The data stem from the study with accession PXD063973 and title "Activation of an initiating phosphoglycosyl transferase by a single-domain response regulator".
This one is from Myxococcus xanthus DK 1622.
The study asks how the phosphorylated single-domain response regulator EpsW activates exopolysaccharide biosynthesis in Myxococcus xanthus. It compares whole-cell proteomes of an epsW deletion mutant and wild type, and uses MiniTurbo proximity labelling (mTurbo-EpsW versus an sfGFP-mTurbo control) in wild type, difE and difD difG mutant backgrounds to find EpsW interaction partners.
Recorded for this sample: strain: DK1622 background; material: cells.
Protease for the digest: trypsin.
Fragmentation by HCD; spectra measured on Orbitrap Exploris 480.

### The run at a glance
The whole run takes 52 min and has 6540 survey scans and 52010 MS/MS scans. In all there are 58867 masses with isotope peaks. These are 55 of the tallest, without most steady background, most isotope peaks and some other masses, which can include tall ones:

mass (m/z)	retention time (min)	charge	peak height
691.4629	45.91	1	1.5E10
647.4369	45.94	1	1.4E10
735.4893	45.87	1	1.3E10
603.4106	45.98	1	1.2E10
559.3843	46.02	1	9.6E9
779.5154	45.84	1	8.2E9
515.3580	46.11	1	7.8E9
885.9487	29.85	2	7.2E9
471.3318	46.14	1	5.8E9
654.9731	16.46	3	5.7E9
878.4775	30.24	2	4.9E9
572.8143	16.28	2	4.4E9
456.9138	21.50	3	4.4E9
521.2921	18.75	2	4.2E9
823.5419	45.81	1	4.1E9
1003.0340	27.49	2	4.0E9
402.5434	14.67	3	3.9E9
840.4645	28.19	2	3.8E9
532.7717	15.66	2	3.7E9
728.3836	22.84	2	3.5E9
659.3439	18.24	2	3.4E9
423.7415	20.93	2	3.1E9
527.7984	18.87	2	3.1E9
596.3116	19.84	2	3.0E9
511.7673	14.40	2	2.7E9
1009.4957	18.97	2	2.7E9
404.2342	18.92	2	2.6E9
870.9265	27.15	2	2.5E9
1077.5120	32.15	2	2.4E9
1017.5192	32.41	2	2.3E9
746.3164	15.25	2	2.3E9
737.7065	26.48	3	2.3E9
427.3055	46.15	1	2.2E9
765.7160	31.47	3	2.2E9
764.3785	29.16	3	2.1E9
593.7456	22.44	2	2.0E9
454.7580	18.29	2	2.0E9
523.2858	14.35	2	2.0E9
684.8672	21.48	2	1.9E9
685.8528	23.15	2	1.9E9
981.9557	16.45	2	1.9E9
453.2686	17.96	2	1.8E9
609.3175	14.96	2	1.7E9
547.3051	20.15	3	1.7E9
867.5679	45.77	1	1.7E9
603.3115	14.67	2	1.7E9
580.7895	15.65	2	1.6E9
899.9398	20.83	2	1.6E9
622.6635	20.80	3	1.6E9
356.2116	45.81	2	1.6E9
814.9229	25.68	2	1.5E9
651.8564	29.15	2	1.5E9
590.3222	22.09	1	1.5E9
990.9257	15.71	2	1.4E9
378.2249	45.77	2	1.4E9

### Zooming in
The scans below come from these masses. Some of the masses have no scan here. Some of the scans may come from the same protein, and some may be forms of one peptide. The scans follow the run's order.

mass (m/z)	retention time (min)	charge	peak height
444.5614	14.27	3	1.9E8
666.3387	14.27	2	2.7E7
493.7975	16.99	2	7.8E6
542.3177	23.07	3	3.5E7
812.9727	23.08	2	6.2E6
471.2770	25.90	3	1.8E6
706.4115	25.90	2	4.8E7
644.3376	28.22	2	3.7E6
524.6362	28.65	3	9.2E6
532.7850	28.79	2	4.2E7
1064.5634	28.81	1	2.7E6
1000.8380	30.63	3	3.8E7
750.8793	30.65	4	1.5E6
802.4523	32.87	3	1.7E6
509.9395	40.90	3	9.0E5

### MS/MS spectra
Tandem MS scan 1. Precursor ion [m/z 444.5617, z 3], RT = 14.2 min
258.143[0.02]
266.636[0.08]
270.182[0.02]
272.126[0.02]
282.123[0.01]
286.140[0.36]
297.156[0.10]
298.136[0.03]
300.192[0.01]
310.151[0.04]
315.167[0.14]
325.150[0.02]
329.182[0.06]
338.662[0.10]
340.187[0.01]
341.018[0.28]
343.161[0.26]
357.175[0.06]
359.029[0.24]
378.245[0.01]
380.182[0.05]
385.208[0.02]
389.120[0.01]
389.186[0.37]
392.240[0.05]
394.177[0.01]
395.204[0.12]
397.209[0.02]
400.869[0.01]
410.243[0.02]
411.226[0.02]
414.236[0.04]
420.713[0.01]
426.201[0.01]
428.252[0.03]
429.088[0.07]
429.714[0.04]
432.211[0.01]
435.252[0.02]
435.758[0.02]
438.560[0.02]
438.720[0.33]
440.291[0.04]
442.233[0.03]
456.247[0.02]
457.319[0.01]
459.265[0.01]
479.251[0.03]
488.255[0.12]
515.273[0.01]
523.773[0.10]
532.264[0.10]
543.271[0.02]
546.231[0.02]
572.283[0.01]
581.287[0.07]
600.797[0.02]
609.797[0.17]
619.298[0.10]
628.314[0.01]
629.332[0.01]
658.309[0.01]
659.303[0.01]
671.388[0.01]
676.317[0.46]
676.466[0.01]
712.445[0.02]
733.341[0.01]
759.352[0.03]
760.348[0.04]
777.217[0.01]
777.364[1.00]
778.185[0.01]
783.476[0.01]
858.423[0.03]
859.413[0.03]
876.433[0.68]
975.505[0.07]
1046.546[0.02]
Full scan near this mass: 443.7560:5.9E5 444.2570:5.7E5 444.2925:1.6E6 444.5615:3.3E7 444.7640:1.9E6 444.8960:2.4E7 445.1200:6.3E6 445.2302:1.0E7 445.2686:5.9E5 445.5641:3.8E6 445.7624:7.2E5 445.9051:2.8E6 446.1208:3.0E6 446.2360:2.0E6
Annotated peaks:
258.143,a3
266.636,y4^2+
270.182,internal AVV
282.123,internal GSH
286.140,b3
300.192,internal VVT
310.151,y5^2+
329.182,a4
338.662,y6^2+
343.161,internal GDAV
357.175,b4
380.182,y7-H2O^2+
385.208,internal DAVV
389.186,y7^2+
395.204,y3
428.252,a5
429.714,y8-H2O^2+
438.560,prec-H2O^3+
438.720,y8^2+
456.247,b5
479.251,y9-H2O^2+
488.255,y9^2+
523.773,y10^2+
532.264,y4
572.283,y11-H2O^2+
581.287,y11^2+
600.797,y12-H2O^2+
609.797,y12^2+
619.298,y5
658.309,y6-H2O
676.317,y6
759.352,y7-H2O
777.364,y7
858.423,y8-H2O
859.413,y8-NH3
876.433,y8
975.505,y9
1046.546,y10
First choice: LGDAVVTGSHYGR (99%)
Protein: Translation initiation factor IF-2 (infB, Q1DAM6)

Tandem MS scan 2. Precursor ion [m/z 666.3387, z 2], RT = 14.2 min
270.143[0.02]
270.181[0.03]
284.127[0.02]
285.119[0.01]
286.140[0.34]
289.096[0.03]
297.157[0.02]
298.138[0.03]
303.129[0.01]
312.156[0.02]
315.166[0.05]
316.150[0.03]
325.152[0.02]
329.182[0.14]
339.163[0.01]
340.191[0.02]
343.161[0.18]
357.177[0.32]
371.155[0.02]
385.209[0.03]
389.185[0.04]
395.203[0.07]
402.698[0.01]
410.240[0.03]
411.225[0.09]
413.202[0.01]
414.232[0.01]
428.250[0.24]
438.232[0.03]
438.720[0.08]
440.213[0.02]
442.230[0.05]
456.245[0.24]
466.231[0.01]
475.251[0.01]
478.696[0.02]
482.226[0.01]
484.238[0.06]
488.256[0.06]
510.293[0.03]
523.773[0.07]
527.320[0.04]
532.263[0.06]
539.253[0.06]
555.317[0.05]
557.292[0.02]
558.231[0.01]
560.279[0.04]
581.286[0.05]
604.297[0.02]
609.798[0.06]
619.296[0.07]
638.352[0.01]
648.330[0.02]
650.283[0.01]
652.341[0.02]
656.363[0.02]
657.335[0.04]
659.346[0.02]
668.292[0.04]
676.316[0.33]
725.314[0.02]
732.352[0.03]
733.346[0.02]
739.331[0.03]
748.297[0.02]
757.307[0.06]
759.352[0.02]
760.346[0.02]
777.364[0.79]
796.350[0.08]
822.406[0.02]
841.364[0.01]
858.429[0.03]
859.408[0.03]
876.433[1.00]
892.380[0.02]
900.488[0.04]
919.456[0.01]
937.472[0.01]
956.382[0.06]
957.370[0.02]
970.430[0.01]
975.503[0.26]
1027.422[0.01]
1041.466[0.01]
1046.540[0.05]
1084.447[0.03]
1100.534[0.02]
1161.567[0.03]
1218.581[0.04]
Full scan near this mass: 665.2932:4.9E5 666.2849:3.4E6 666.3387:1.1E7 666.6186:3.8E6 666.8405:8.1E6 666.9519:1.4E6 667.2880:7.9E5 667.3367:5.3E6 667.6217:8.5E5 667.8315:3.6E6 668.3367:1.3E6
The same neutral mass as scan 1, at another charge and at about the same time. Recurring here: that scan's y8, y8^2+, y9, y9^2+, y10, y10^2+, y11^2+ and y12^2+.
Annotated peaks:
270.181,internal AVV
286.140,b3
329.182,a4
339.163,b4-H2O
343.161,internal GDAV
357.177,b4
385.209,internal DAVV
389.185,y7^2+
395.203,y3
428.250,a5
438.232,b5-H2O
438.720,y8^2+
456.245,b5
488.256,y9^2+
523.773,y10^2+
527.320,a6
532.263,y4
555.317,b6
581.286,y11^2+
609.798,y12^2+
619.296,y5
638.352,b7-H2O
656.363,b7
657.335,prec-H2O^2+
676.316,y6
759.352,y7-H2O
777.364,y7
858.429,y8-H2O
859.408,y8-NH3
876.433,y8
919.456,b10-H2O
937.472,b10
975.503,y9
1046.540,y10
1100.534,b11
1161.567,y11
1218.581,y12
First choice: LGDAVVTGSHYGR (99%)
Protein: Translation initiation factor IF-2 (infB, Q1DAM6)
Likely co-fragmented peptide: ISDPAPATC(cam)GAC(cam)GAEGSM(ox)TK (3+), giving b3 316.150, b4 413.202, y4 482.226, b5 484.238, y5 539.253, y6 668.292, y7 739.331, y8 796.350, y9 956.382, b10 970.430, y10 1027.422, b11 1041.466, y11 1084.447

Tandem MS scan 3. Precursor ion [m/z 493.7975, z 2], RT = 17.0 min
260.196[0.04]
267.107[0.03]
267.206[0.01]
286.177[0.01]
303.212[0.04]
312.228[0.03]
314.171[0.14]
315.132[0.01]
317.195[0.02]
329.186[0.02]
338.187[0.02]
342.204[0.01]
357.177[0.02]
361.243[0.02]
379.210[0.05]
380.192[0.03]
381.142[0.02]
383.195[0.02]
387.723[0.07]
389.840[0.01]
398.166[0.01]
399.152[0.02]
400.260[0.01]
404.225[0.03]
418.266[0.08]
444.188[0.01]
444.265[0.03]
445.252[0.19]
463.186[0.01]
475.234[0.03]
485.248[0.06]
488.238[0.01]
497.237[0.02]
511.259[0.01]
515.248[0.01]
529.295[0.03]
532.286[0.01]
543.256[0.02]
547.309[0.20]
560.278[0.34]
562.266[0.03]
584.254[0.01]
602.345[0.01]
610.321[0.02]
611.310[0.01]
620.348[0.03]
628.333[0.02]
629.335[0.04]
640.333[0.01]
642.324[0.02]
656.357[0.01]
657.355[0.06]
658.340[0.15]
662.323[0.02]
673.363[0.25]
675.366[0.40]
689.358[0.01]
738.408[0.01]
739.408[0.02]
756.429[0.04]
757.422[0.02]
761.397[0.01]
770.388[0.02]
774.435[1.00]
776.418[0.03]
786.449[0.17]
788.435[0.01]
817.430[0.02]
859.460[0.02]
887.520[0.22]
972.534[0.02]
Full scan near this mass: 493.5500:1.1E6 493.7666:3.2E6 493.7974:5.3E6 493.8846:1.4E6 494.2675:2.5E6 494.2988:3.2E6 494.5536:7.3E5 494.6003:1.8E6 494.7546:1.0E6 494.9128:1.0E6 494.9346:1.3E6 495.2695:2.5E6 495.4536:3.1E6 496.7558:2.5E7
Annotated peaks:
260.196,y2
312.228,b3
315.132,internal QEG
338.187,y6^2+
357.177,internal VQE
361.243,y3
379.210,y7-NH3^2+
387.723,y7^2+
400.260,y4-H2O
418.266,y4
444.265,y8^2+
529.295,y5-H2O
547.309,y5
657.355,y6-H2O
658.340,y6-NH3
675.366,y6
756.429,y7-H2O
774.435,y7
887.520,y8
First choice: VLVQEGTLK (99%)
Protein: Translation initiation factor IF-2 (infB, Q1DAM6)

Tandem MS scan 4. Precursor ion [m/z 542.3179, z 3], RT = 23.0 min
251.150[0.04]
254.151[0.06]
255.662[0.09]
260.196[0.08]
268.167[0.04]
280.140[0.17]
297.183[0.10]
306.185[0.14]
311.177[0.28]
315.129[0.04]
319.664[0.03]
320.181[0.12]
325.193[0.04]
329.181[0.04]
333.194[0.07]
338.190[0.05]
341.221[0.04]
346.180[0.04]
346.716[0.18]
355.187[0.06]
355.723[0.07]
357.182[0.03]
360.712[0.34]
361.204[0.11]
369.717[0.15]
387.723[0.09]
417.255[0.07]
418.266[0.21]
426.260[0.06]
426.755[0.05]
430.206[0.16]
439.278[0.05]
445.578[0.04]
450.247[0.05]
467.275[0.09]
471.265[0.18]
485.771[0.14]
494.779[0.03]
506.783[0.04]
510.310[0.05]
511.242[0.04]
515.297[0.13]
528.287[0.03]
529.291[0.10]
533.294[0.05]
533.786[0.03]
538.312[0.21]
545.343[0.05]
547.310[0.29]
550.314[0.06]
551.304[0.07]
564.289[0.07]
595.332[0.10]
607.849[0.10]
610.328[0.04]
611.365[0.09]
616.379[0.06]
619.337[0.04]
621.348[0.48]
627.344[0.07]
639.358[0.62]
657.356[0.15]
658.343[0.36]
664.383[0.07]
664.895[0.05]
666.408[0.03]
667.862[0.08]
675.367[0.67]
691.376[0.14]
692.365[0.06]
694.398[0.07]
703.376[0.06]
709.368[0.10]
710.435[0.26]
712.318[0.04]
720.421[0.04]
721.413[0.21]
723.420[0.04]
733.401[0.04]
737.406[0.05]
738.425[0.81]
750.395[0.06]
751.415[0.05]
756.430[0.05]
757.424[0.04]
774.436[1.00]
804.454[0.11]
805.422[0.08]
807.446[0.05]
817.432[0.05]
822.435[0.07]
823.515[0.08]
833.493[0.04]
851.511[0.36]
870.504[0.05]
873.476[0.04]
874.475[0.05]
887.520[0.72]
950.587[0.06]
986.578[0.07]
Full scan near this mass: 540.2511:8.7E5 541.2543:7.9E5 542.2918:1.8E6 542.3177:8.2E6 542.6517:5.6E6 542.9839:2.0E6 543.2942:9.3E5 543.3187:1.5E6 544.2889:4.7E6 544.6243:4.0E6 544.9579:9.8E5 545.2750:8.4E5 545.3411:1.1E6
Compared with scan 3, the neutral mass is about 638.35 Da heavier. The peaks in common include that scan's y2, y4, y5, y6, y6^2+, y7, y7^2+ and y8. Moved by the same mass: that scan's b3 to 950.587 (b10 here).
Annotated peaks:
254.151,internal GPV
260.196,y2
268.167,internal PVA
311.177,b7-H2O^2+
315.129,internal QEG
320.181,b7^2+
329.181,y6-H2O^2+
338.190,y6^2+
341.221,internal LVQ
360.712,b8-H2O^2+
361.204,b8-NH3^2+
369.717,b8^2+
387.723,y7^2+
417.255,b9-H2O^2+
418.266,y4
426.260,b9^2+
439.278,a5
450.247,b5-NH3
467.275,b5
538.312,b6
547.310,y5
595.332,b12-H2O^2+
611.365,a7
621.348,b7-H2O
639.358,b7
657.356,y6-H2O
658.343,y6-NH3
675.367,y6
710.435,a8
720.421,b8-H2O
738.425,b8
756.430,y7-H2O
774.436,y7
823.515,a9
833.493,b9-H2O
851.511,b9
870.504,y8-NH3
887.520,y8
950.587,b10
986.578,y9
First choice: GRGPVATVLVQEGTLK (99%)
Protein: Translation initiation factor IF-2 (infB, Q1DAM6)

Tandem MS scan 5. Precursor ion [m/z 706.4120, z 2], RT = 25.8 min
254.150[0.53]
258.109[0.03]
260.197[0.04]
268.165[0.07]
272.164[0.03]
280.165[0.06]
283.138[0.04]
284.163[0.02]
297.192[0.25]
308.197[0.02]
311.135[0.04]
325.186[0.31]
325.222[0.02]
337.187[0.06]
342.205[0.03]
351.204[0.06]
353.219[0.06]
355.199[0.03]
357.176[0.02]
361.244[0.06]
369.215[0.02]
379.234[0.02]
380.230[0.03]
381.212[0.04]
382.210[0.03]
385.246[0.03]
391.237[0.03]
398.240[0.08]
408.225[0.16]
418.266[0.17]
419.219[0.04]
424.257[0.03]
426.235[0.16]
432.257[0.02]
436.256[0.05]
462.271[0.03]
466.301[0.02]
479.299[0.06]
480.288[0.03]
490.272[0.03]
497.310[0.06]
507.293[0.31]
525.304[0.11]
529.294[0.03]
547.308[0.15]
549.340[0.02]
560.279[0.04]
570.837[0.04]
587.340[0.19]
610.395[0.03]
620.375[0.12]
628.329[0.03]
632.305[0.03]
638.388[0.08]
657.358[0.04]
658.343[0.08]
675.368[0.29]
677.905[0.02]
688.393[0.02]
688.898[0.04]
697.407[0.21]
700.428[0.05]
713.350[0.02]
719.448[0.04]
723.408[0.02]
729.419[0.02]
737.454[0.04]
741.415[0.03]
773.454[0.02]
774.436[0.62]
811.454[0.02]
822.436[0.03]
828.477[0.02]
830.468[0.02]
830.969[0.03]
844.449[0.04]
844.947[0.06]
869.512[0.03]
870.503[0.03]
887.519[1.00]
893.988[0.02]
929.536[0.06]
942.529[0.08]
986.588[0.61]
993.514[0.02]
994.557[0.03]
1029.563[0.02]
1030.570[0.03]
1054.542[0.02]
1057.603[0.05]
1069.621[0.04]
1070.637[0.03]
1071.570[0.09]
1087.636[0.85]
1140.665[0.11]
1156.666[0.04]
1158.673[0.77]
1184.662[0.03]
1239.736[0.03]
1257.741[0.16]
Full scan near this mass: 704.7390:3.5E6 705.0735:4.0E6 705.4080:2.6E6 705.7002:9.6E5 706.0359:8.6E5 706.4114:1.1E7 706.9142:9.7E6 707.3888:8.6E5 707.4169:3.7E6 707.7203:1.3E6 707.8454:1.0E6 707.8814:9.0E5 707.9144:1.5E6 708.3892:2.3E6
Relative to scan 4, this peptide measures about 213.12 Da lighter. Recurring here: that scan's y2, y4, y5, y6, y7, y8 and y9. Shifted by that mass: that scan's b5 to 254.150 (b3 here), b6 to 325.186 (b4 here), b7 to 426.235 (b5 here), b8 to 525.304 (b6 here), b9 to 638.388 (b7 here).
Annotated peaks:
254.150,b3
258.109,internal QE
260.197,y2
268.165,internal PVA
297.192,a4
325.186,b4
357.176,internal VQE
361.244,y3
369.215,internal PVAT
385.246,internal ATVL
398.240,a5
408.225,b5-H2O
418.266,y4
426.235,b5
497.310,a6
507.293,b6-H2O
525.304,b6
529.294,y5-H2O
547.308,y5
570.837,y11-H2O^2+
610.395,a7
620.375,b7-H2O
638.388,b7
657.358,y6-H2O
658.343,y6-NH3
675.368,y6
677.905,y13^2+
697.407,prec-H2O^2+
719.448,b8-H2O
737.454,b8
774.436,y7
869.512,y8-H2O
887.519,y8
986.588,y9
994.557,b10
1069.621,y10-H2O
1087.636,y10
1140.665,y11-H2O
1158.673,y11
1239.736,y12-H2O
1257.741,y12
First choice: GPVATVLVQEGTLK (99%)
Protein: Translation initiation factor IF-2 (infB, Q1DAM6)

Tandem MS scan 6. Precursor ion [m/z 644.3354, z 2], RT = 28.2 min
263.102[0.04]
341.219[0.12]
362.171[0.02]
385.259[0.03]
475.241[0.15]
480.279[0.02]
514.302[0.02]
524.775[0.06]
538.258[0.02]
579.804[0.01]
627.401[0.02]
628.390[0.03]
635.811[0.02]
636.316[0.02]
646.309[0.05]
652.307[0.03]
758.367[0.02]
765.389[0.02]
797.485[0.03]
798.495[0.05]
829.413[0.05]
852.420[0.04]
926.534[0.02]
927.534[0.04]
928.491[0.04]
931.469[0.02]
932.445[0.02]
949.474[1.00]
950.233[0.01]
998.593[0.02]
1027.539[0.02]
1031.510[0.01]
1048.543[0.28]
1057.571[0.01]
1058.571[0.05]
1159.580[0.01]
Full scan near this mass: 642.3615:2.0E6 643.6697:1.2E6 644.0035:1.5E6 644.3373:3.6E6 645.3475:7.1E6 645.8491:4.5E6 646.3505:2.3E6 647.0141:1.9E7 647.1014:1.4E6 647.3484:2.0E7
Annotated peaks:
385.259,y3
514.302,y4
635.811,prec-NH3^2+
636.316,prec-NH3^2+ isotope
797.485,y7
926.534,y8
1057.571,y9
First choice: TEMEGLLEPIR (90%)
Protein: Translation initiation factor IF-2 (infB, Q1DAM6)

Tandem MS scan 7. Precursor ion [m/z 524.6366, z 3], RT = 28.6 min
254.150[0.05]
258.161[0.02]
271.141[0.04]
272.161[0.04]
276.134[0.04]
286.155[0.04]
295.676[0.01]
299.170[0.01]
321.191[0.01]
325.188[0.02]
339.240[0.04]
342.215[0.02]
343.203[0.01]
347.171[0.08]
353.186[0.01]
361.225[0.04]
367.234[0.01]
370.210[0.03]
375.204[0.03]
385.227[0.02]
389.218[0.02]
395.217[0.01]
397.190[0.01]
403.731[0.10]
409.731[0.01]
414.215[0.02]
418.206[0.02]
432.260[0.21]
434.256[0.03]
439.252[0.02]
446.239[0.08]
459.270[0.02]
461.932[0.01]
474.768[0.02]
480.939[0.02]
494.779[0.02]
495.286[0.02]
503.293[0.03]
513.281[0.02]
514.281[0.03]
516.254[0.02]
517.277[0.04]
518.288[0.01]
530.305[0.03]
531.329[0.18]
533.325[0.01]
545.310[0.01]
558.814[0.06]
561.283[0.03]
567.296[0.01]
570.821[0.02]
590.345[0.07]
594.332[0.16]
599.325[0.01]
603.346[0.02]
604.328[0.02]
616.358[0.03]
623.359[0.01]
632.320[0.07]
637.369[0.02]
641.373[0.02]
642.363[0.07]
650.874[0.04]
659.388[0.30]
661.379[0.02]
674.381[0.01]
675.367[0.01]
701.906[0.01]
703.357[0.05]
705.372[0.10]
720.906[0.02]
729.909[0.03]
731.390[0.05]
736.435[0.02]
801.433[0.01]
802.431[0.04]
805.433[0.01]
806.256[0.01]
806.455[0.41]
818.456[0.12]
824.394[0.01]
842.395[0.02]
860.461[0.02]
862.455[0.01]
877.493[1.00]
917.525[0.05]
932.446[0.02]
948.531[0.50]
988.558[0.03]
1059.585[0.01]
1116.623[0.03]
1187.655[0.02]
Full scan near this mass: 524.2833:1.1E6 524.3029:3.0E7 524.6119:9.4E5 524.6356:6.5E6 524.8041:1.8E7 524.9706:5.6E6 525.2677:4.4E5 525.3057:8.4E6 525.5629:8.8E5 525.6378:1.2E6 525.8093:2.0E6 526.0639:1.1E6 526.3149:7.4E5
Annotated peaks:
254.150,b3-H2O
271.141,internal AGAA
272.161,b3
295.676,y5^2+
299.170,internal GAAV
353.186,y6^2+
367.234,b4-H2O
409.731,y7^2+
434.256,y3
459.270,y8^2+
494.779,y9^2+
530.305,y10^2+
533.325,y4
558.814,y11^2+
590.345,y5
594.332,y12^2+
637.369,b8-H2O
642.363,y13-NH3^2+
650.874,y13^2+
705.372,y6
720.906,y15-H2O^2+
729.909,y15^2+
736.435,b9-H2O
801.433,y7-NH3
818.456,y7
917.525,y8
988.558,y9
1116.623,y11
1187.655,y12
First choice: LGTIAGAAVLDGVMKR (99%)
Protein: Translation initiation factor IF-2 (infB, Q1DAM6)

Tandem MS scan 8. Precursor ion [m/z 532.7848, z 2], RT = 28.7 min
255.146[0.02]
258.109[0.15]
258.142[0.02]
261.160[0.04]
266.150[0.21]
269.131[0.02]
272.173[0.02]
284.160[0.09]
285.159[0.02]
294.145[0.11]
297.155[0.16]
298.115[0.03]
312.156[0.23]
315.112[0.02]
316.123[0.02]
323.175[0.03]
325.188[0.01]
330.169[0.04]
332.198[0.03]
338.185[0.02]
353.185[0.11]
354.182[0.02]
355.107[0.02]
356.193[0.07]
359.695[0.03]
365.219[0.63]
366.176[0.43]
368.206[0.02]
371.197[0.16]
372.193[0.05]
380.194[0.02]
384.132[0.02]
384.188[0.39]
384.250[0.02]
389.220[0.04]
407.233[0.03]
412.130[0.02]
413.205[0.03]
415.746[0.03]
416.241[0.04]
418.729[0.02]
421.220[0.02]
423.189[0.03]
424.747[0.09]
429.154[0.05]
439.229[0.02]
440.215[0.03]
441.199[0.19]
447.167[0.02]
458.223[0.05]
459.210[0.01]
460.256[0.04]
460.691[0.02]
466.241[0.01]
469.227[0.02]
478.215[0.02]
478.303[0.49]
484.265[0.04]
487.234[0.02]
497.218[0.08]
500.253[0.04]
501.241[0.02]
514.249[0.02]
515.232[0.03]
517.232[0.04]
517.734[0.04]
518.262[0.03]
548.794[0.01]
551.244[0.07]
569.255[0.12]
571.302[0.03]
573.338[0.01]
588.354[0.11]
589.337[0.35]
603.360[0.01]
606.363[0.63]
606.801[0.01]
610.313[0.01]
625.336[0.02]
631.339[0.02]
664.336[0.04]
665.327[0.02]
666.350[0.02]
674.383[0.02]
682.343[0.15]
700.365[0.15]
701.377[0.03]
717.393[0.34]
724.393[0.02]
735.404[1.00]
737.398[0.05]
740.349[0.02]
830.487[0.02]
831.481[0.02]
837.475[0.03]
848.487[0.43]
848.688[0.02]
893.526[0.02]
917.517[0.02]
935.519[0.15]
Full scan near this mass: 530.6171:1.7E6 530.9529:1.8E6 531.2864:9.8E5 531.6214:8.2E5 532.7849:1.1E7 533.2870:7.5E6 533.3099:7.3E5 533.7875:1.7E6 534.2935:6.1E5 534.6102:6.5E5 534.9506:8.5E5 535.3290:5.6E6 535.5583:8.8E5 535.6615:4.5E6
Annotated peaks:
258.109,internal EQ
261.160,internal LF
312.156,b3-H2O
330.169,b3
332.198,internal LFA
359.695,y6-NH3^2+
365.219,y3
368.206,y6^2+
389.220,internal QLF
415.746,y7-H2O^2+
424.747,y7^2+
441.199,b4-H2O
458.223,internal SLEQ
459.210,b4
460.256,internal QLFA
478.303,y4
518.262,internal EQLF
569.255,b5-H2O
589.337,y5-NH3
606.363,y5
682.343,b6-H2O
717.393,y6-H2O
735.404,y6
830.487,y7-H2O
848.487,y7
917.517,y8-H2O
935.519,y8
First choice: ESLEQLFAK (99%)
Protein: Translation initiation factor IF-2 (infB, Q1DAM6)

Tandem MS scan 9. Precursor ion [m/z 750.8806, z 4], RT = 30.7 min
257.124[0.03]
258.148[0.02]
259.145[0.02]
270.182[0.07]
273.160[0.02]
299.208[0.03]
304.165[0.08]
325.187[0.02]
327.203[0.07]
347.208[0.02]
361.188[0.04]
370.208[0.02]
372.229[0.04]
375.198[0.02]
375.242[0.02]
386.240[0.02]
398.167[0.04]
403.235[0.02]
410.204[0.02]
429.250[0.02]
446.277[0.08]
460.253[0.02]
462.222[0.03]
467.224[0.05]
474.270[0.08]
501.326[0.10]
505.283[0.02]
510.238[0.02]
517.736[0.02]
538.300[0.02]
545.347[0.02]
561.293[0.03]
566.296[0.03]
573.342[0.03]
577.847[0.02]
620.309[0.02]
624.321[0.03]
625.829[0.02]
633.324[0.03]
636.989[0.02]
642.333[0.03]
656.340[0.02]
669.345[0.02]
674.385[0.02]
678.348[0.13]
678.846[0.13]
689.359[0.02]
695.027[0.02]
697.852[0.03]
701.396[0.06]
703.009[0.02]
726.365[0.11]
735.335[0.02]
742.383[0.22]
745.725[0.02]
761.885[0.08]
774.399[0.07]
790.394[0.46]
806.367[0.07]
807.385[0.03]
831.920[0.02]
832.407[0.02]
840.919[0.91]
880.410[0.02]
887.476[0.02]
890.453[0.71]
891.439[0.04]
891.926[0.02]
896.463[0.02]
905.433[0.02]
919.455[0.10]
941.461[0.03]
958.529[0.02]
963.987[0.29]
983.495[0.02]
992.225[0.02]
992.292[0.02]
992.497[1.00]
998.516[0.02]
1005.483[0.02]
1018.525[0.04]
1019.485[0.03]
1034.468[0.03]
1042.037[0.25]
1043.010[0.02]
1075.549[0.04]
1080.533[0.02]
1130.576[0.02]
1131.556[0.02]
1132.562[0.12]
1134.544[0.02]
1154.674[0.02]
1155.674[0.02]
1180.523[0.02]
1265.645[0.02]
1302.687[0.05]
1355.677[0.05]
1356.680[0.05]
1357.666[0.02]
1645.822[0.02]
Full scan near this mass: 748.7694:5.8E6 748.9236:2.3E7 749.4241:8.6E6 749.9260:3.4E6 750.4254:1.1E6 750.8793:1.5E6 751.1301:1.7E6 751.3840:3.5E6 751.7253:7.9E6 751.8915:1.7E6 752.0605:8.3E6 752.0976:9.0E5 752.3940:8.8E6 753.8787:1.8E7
Annotated peaks:
258.148,y2-H2O
462.222,y4
517.736,b9^2+
561.293,y5
656.340,b6-H2O
669.345,y14-H2O^2+
678.348,y14^2+
678.846,y14^2+ isotope
774.399,y7
887.476,y8
891.439,b18-H2O^2+
905.433,b8
958.529,y9
1034.468,b9
1075.549,y23-NH3^2+
1130.576,y11
1355.677,y14
1356.680,y14 isotope
1645.822,b16
First choice: EVKPGYC(cam)AEVVGLSGVPGAGDAINVVADEK (90%)
Protein: Translation initiation factor IF-2 (infB, Q1DAM6)

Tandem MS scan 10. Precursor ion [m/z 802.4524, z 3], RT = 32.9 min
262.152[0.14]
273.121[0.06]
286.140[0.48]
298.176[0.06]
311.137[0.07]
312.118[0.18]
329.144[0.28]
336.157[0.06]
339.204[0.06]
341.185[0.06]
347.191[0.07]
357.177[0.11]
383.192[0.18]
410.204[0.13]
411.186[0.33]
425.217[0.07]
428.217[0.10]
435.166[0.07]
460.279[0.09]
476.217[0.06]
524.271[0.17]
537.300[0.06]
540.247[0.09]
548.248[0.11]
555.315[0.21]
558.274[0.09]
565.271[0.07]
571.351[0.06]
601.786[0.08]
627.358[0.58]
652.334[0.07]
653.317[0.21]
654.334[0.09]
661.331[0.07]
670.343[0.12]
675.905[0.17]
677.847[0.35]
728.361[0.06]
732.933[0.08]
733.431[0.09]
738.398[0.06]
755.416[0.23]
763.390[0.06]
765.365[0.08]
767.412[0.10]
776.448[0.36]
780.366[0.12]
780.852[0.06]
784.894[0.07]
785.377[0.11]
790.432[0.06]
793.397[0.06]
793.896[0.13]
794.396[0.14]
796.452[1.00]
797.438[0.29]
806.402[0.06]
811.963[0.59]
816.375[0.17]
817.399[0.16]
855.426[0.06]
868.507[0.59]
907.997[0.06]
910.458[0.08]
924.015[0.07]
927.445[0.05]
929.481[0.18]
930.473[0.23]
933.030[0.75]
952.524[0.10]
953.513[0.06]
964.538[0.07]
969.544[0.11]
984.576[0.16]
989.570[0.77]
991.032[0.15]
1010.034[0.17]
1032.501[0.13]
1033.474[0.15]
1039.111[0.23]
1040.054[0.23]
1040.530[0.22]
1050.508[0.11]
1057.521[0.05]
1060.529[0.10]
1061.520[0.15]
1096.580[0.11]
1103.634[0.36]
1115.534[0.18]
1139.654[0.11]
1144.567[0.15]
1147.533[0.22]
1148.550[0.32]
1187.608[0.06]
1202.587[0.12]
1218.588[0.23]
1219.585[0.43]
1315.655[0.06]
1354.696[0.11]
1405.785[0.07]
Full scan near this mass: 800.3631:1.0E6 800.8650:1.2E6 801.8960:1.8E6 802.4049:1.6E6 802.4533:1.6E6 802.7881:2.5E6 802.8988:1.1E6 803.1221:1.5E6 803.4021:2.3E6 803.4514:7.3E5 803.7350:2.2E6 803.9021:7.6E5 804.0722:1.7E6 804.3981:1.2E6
Annotated peaks:
273.121,internal ASN
311.137,b3-H2O
312.118,b3-NH3
329.144,b3
341.185,internal PSVG
347.191,y3
410.204,b4-H2O
411.186,b4-NH3
428.217,b4
460.279,y4
524.271,b5-NH3
652.334,b6-H2O
653.317,b6-NH3
670.343,b6
675.905,y13^2+
732.933,y14^2+
733.431,y14^2+ isotope
776.448,y15^2+
796.452,prec-H2O^3+
811.963,y16^2+
868.507,y17^2+
907.997,b18-H2O^2+
924.015,y18-H2O^2+
933.030,y18^2+
964.538,b19-H2O^2+
984.576,y10
989.570,y19^2+
1039.111,y20^2+
1103.634,y21^2+
First choice: QAEVLELASNPLRPSVGAIIEAK (99%)
Protein: Translation initiation factor IF-2 (infB, Q1DAM6)

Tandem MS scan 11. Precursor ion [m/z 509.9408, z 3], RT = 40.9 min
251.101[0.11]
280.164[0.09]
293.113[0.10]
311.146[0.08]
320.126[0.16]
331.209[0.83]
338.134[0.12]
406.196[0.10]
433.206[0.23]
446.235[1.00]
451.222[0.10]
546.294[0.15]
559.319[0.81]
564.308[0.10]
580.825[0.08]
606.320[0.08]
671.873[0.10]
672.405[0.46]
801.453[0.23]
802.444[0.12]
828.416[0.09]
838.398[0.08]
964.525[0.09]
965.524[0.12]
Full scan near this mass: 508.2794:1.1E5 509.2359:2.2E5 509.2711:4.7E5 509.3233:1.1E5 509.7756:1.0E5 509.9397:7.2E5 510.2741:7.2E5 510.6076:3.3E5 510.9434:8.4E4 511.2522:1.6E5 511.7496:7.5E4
Annotated peaks:
251.101,b2
280.164,y5^2+
293.113,internal YE
320.126,b3-H2O
331.209,y3
338.134,b3
406.196,internal IYE
433.206,b4-H2O
446.235,y4
451.222,b4
546.294,b5-H2O
559.319,y5
564.308,b5
672.405,y6
801.453,y7
838.398,b7-H2O
964.525,y8
First choice: SYSIIYELIDGVR (99%)
Protein: Translation initiation factor IF-2 (infB, Q1DAM6)

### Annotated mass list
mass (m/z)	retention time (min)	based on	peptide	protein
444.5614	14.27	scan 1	LGDAVVTGSHYGR	infB
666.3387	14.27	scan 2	LGDAVVTGSHYGR	infB
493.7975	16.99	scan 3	VLVQEGTLK	infB
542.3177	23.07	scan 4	GRGPVATVLVQEGTLK	infB
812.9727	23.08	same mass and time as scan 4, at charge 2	GRGPVATVLVQEGTLK	infB
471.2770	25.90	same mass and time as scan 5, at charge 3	GPVATVLVQEGTLK	infB
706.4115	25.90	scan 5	GPVATVLVQEGTLK	infB
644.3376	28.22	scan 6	TEMEGLLEPIR	infB
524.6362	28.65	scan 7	LGTIAGAAVLDGVMKR	infB
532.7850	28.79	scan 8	ESLEQLFAK	infB
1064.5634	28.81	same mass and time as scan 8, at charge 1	ESLEQLFAK	infB
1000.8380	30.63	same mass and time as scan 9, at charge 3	EVKPGYC(cam)AEVVGLSGVPGAGDAINVVADEK	infB
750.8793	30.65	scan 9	EVKPGYC(cam)AEVVGLSGVPGAGDAINVVADEK	infB
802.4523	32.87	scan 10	QAEVLELASNPLRPSVGAIIEAK	infB
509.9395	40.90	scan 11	SYSIIYELIDGVR	infB

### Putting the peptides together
- Scans 1, 2, 3, 4, 5, 6, 7, 8, 9, 10 and 11: 10 peptides of Translation initiation factor IF-2 (infB, Q1DAM6). These scans cover residues 732-754, 758-786, 800-829, 853-861, 949-972 and 991-1006 of its 1072 residues.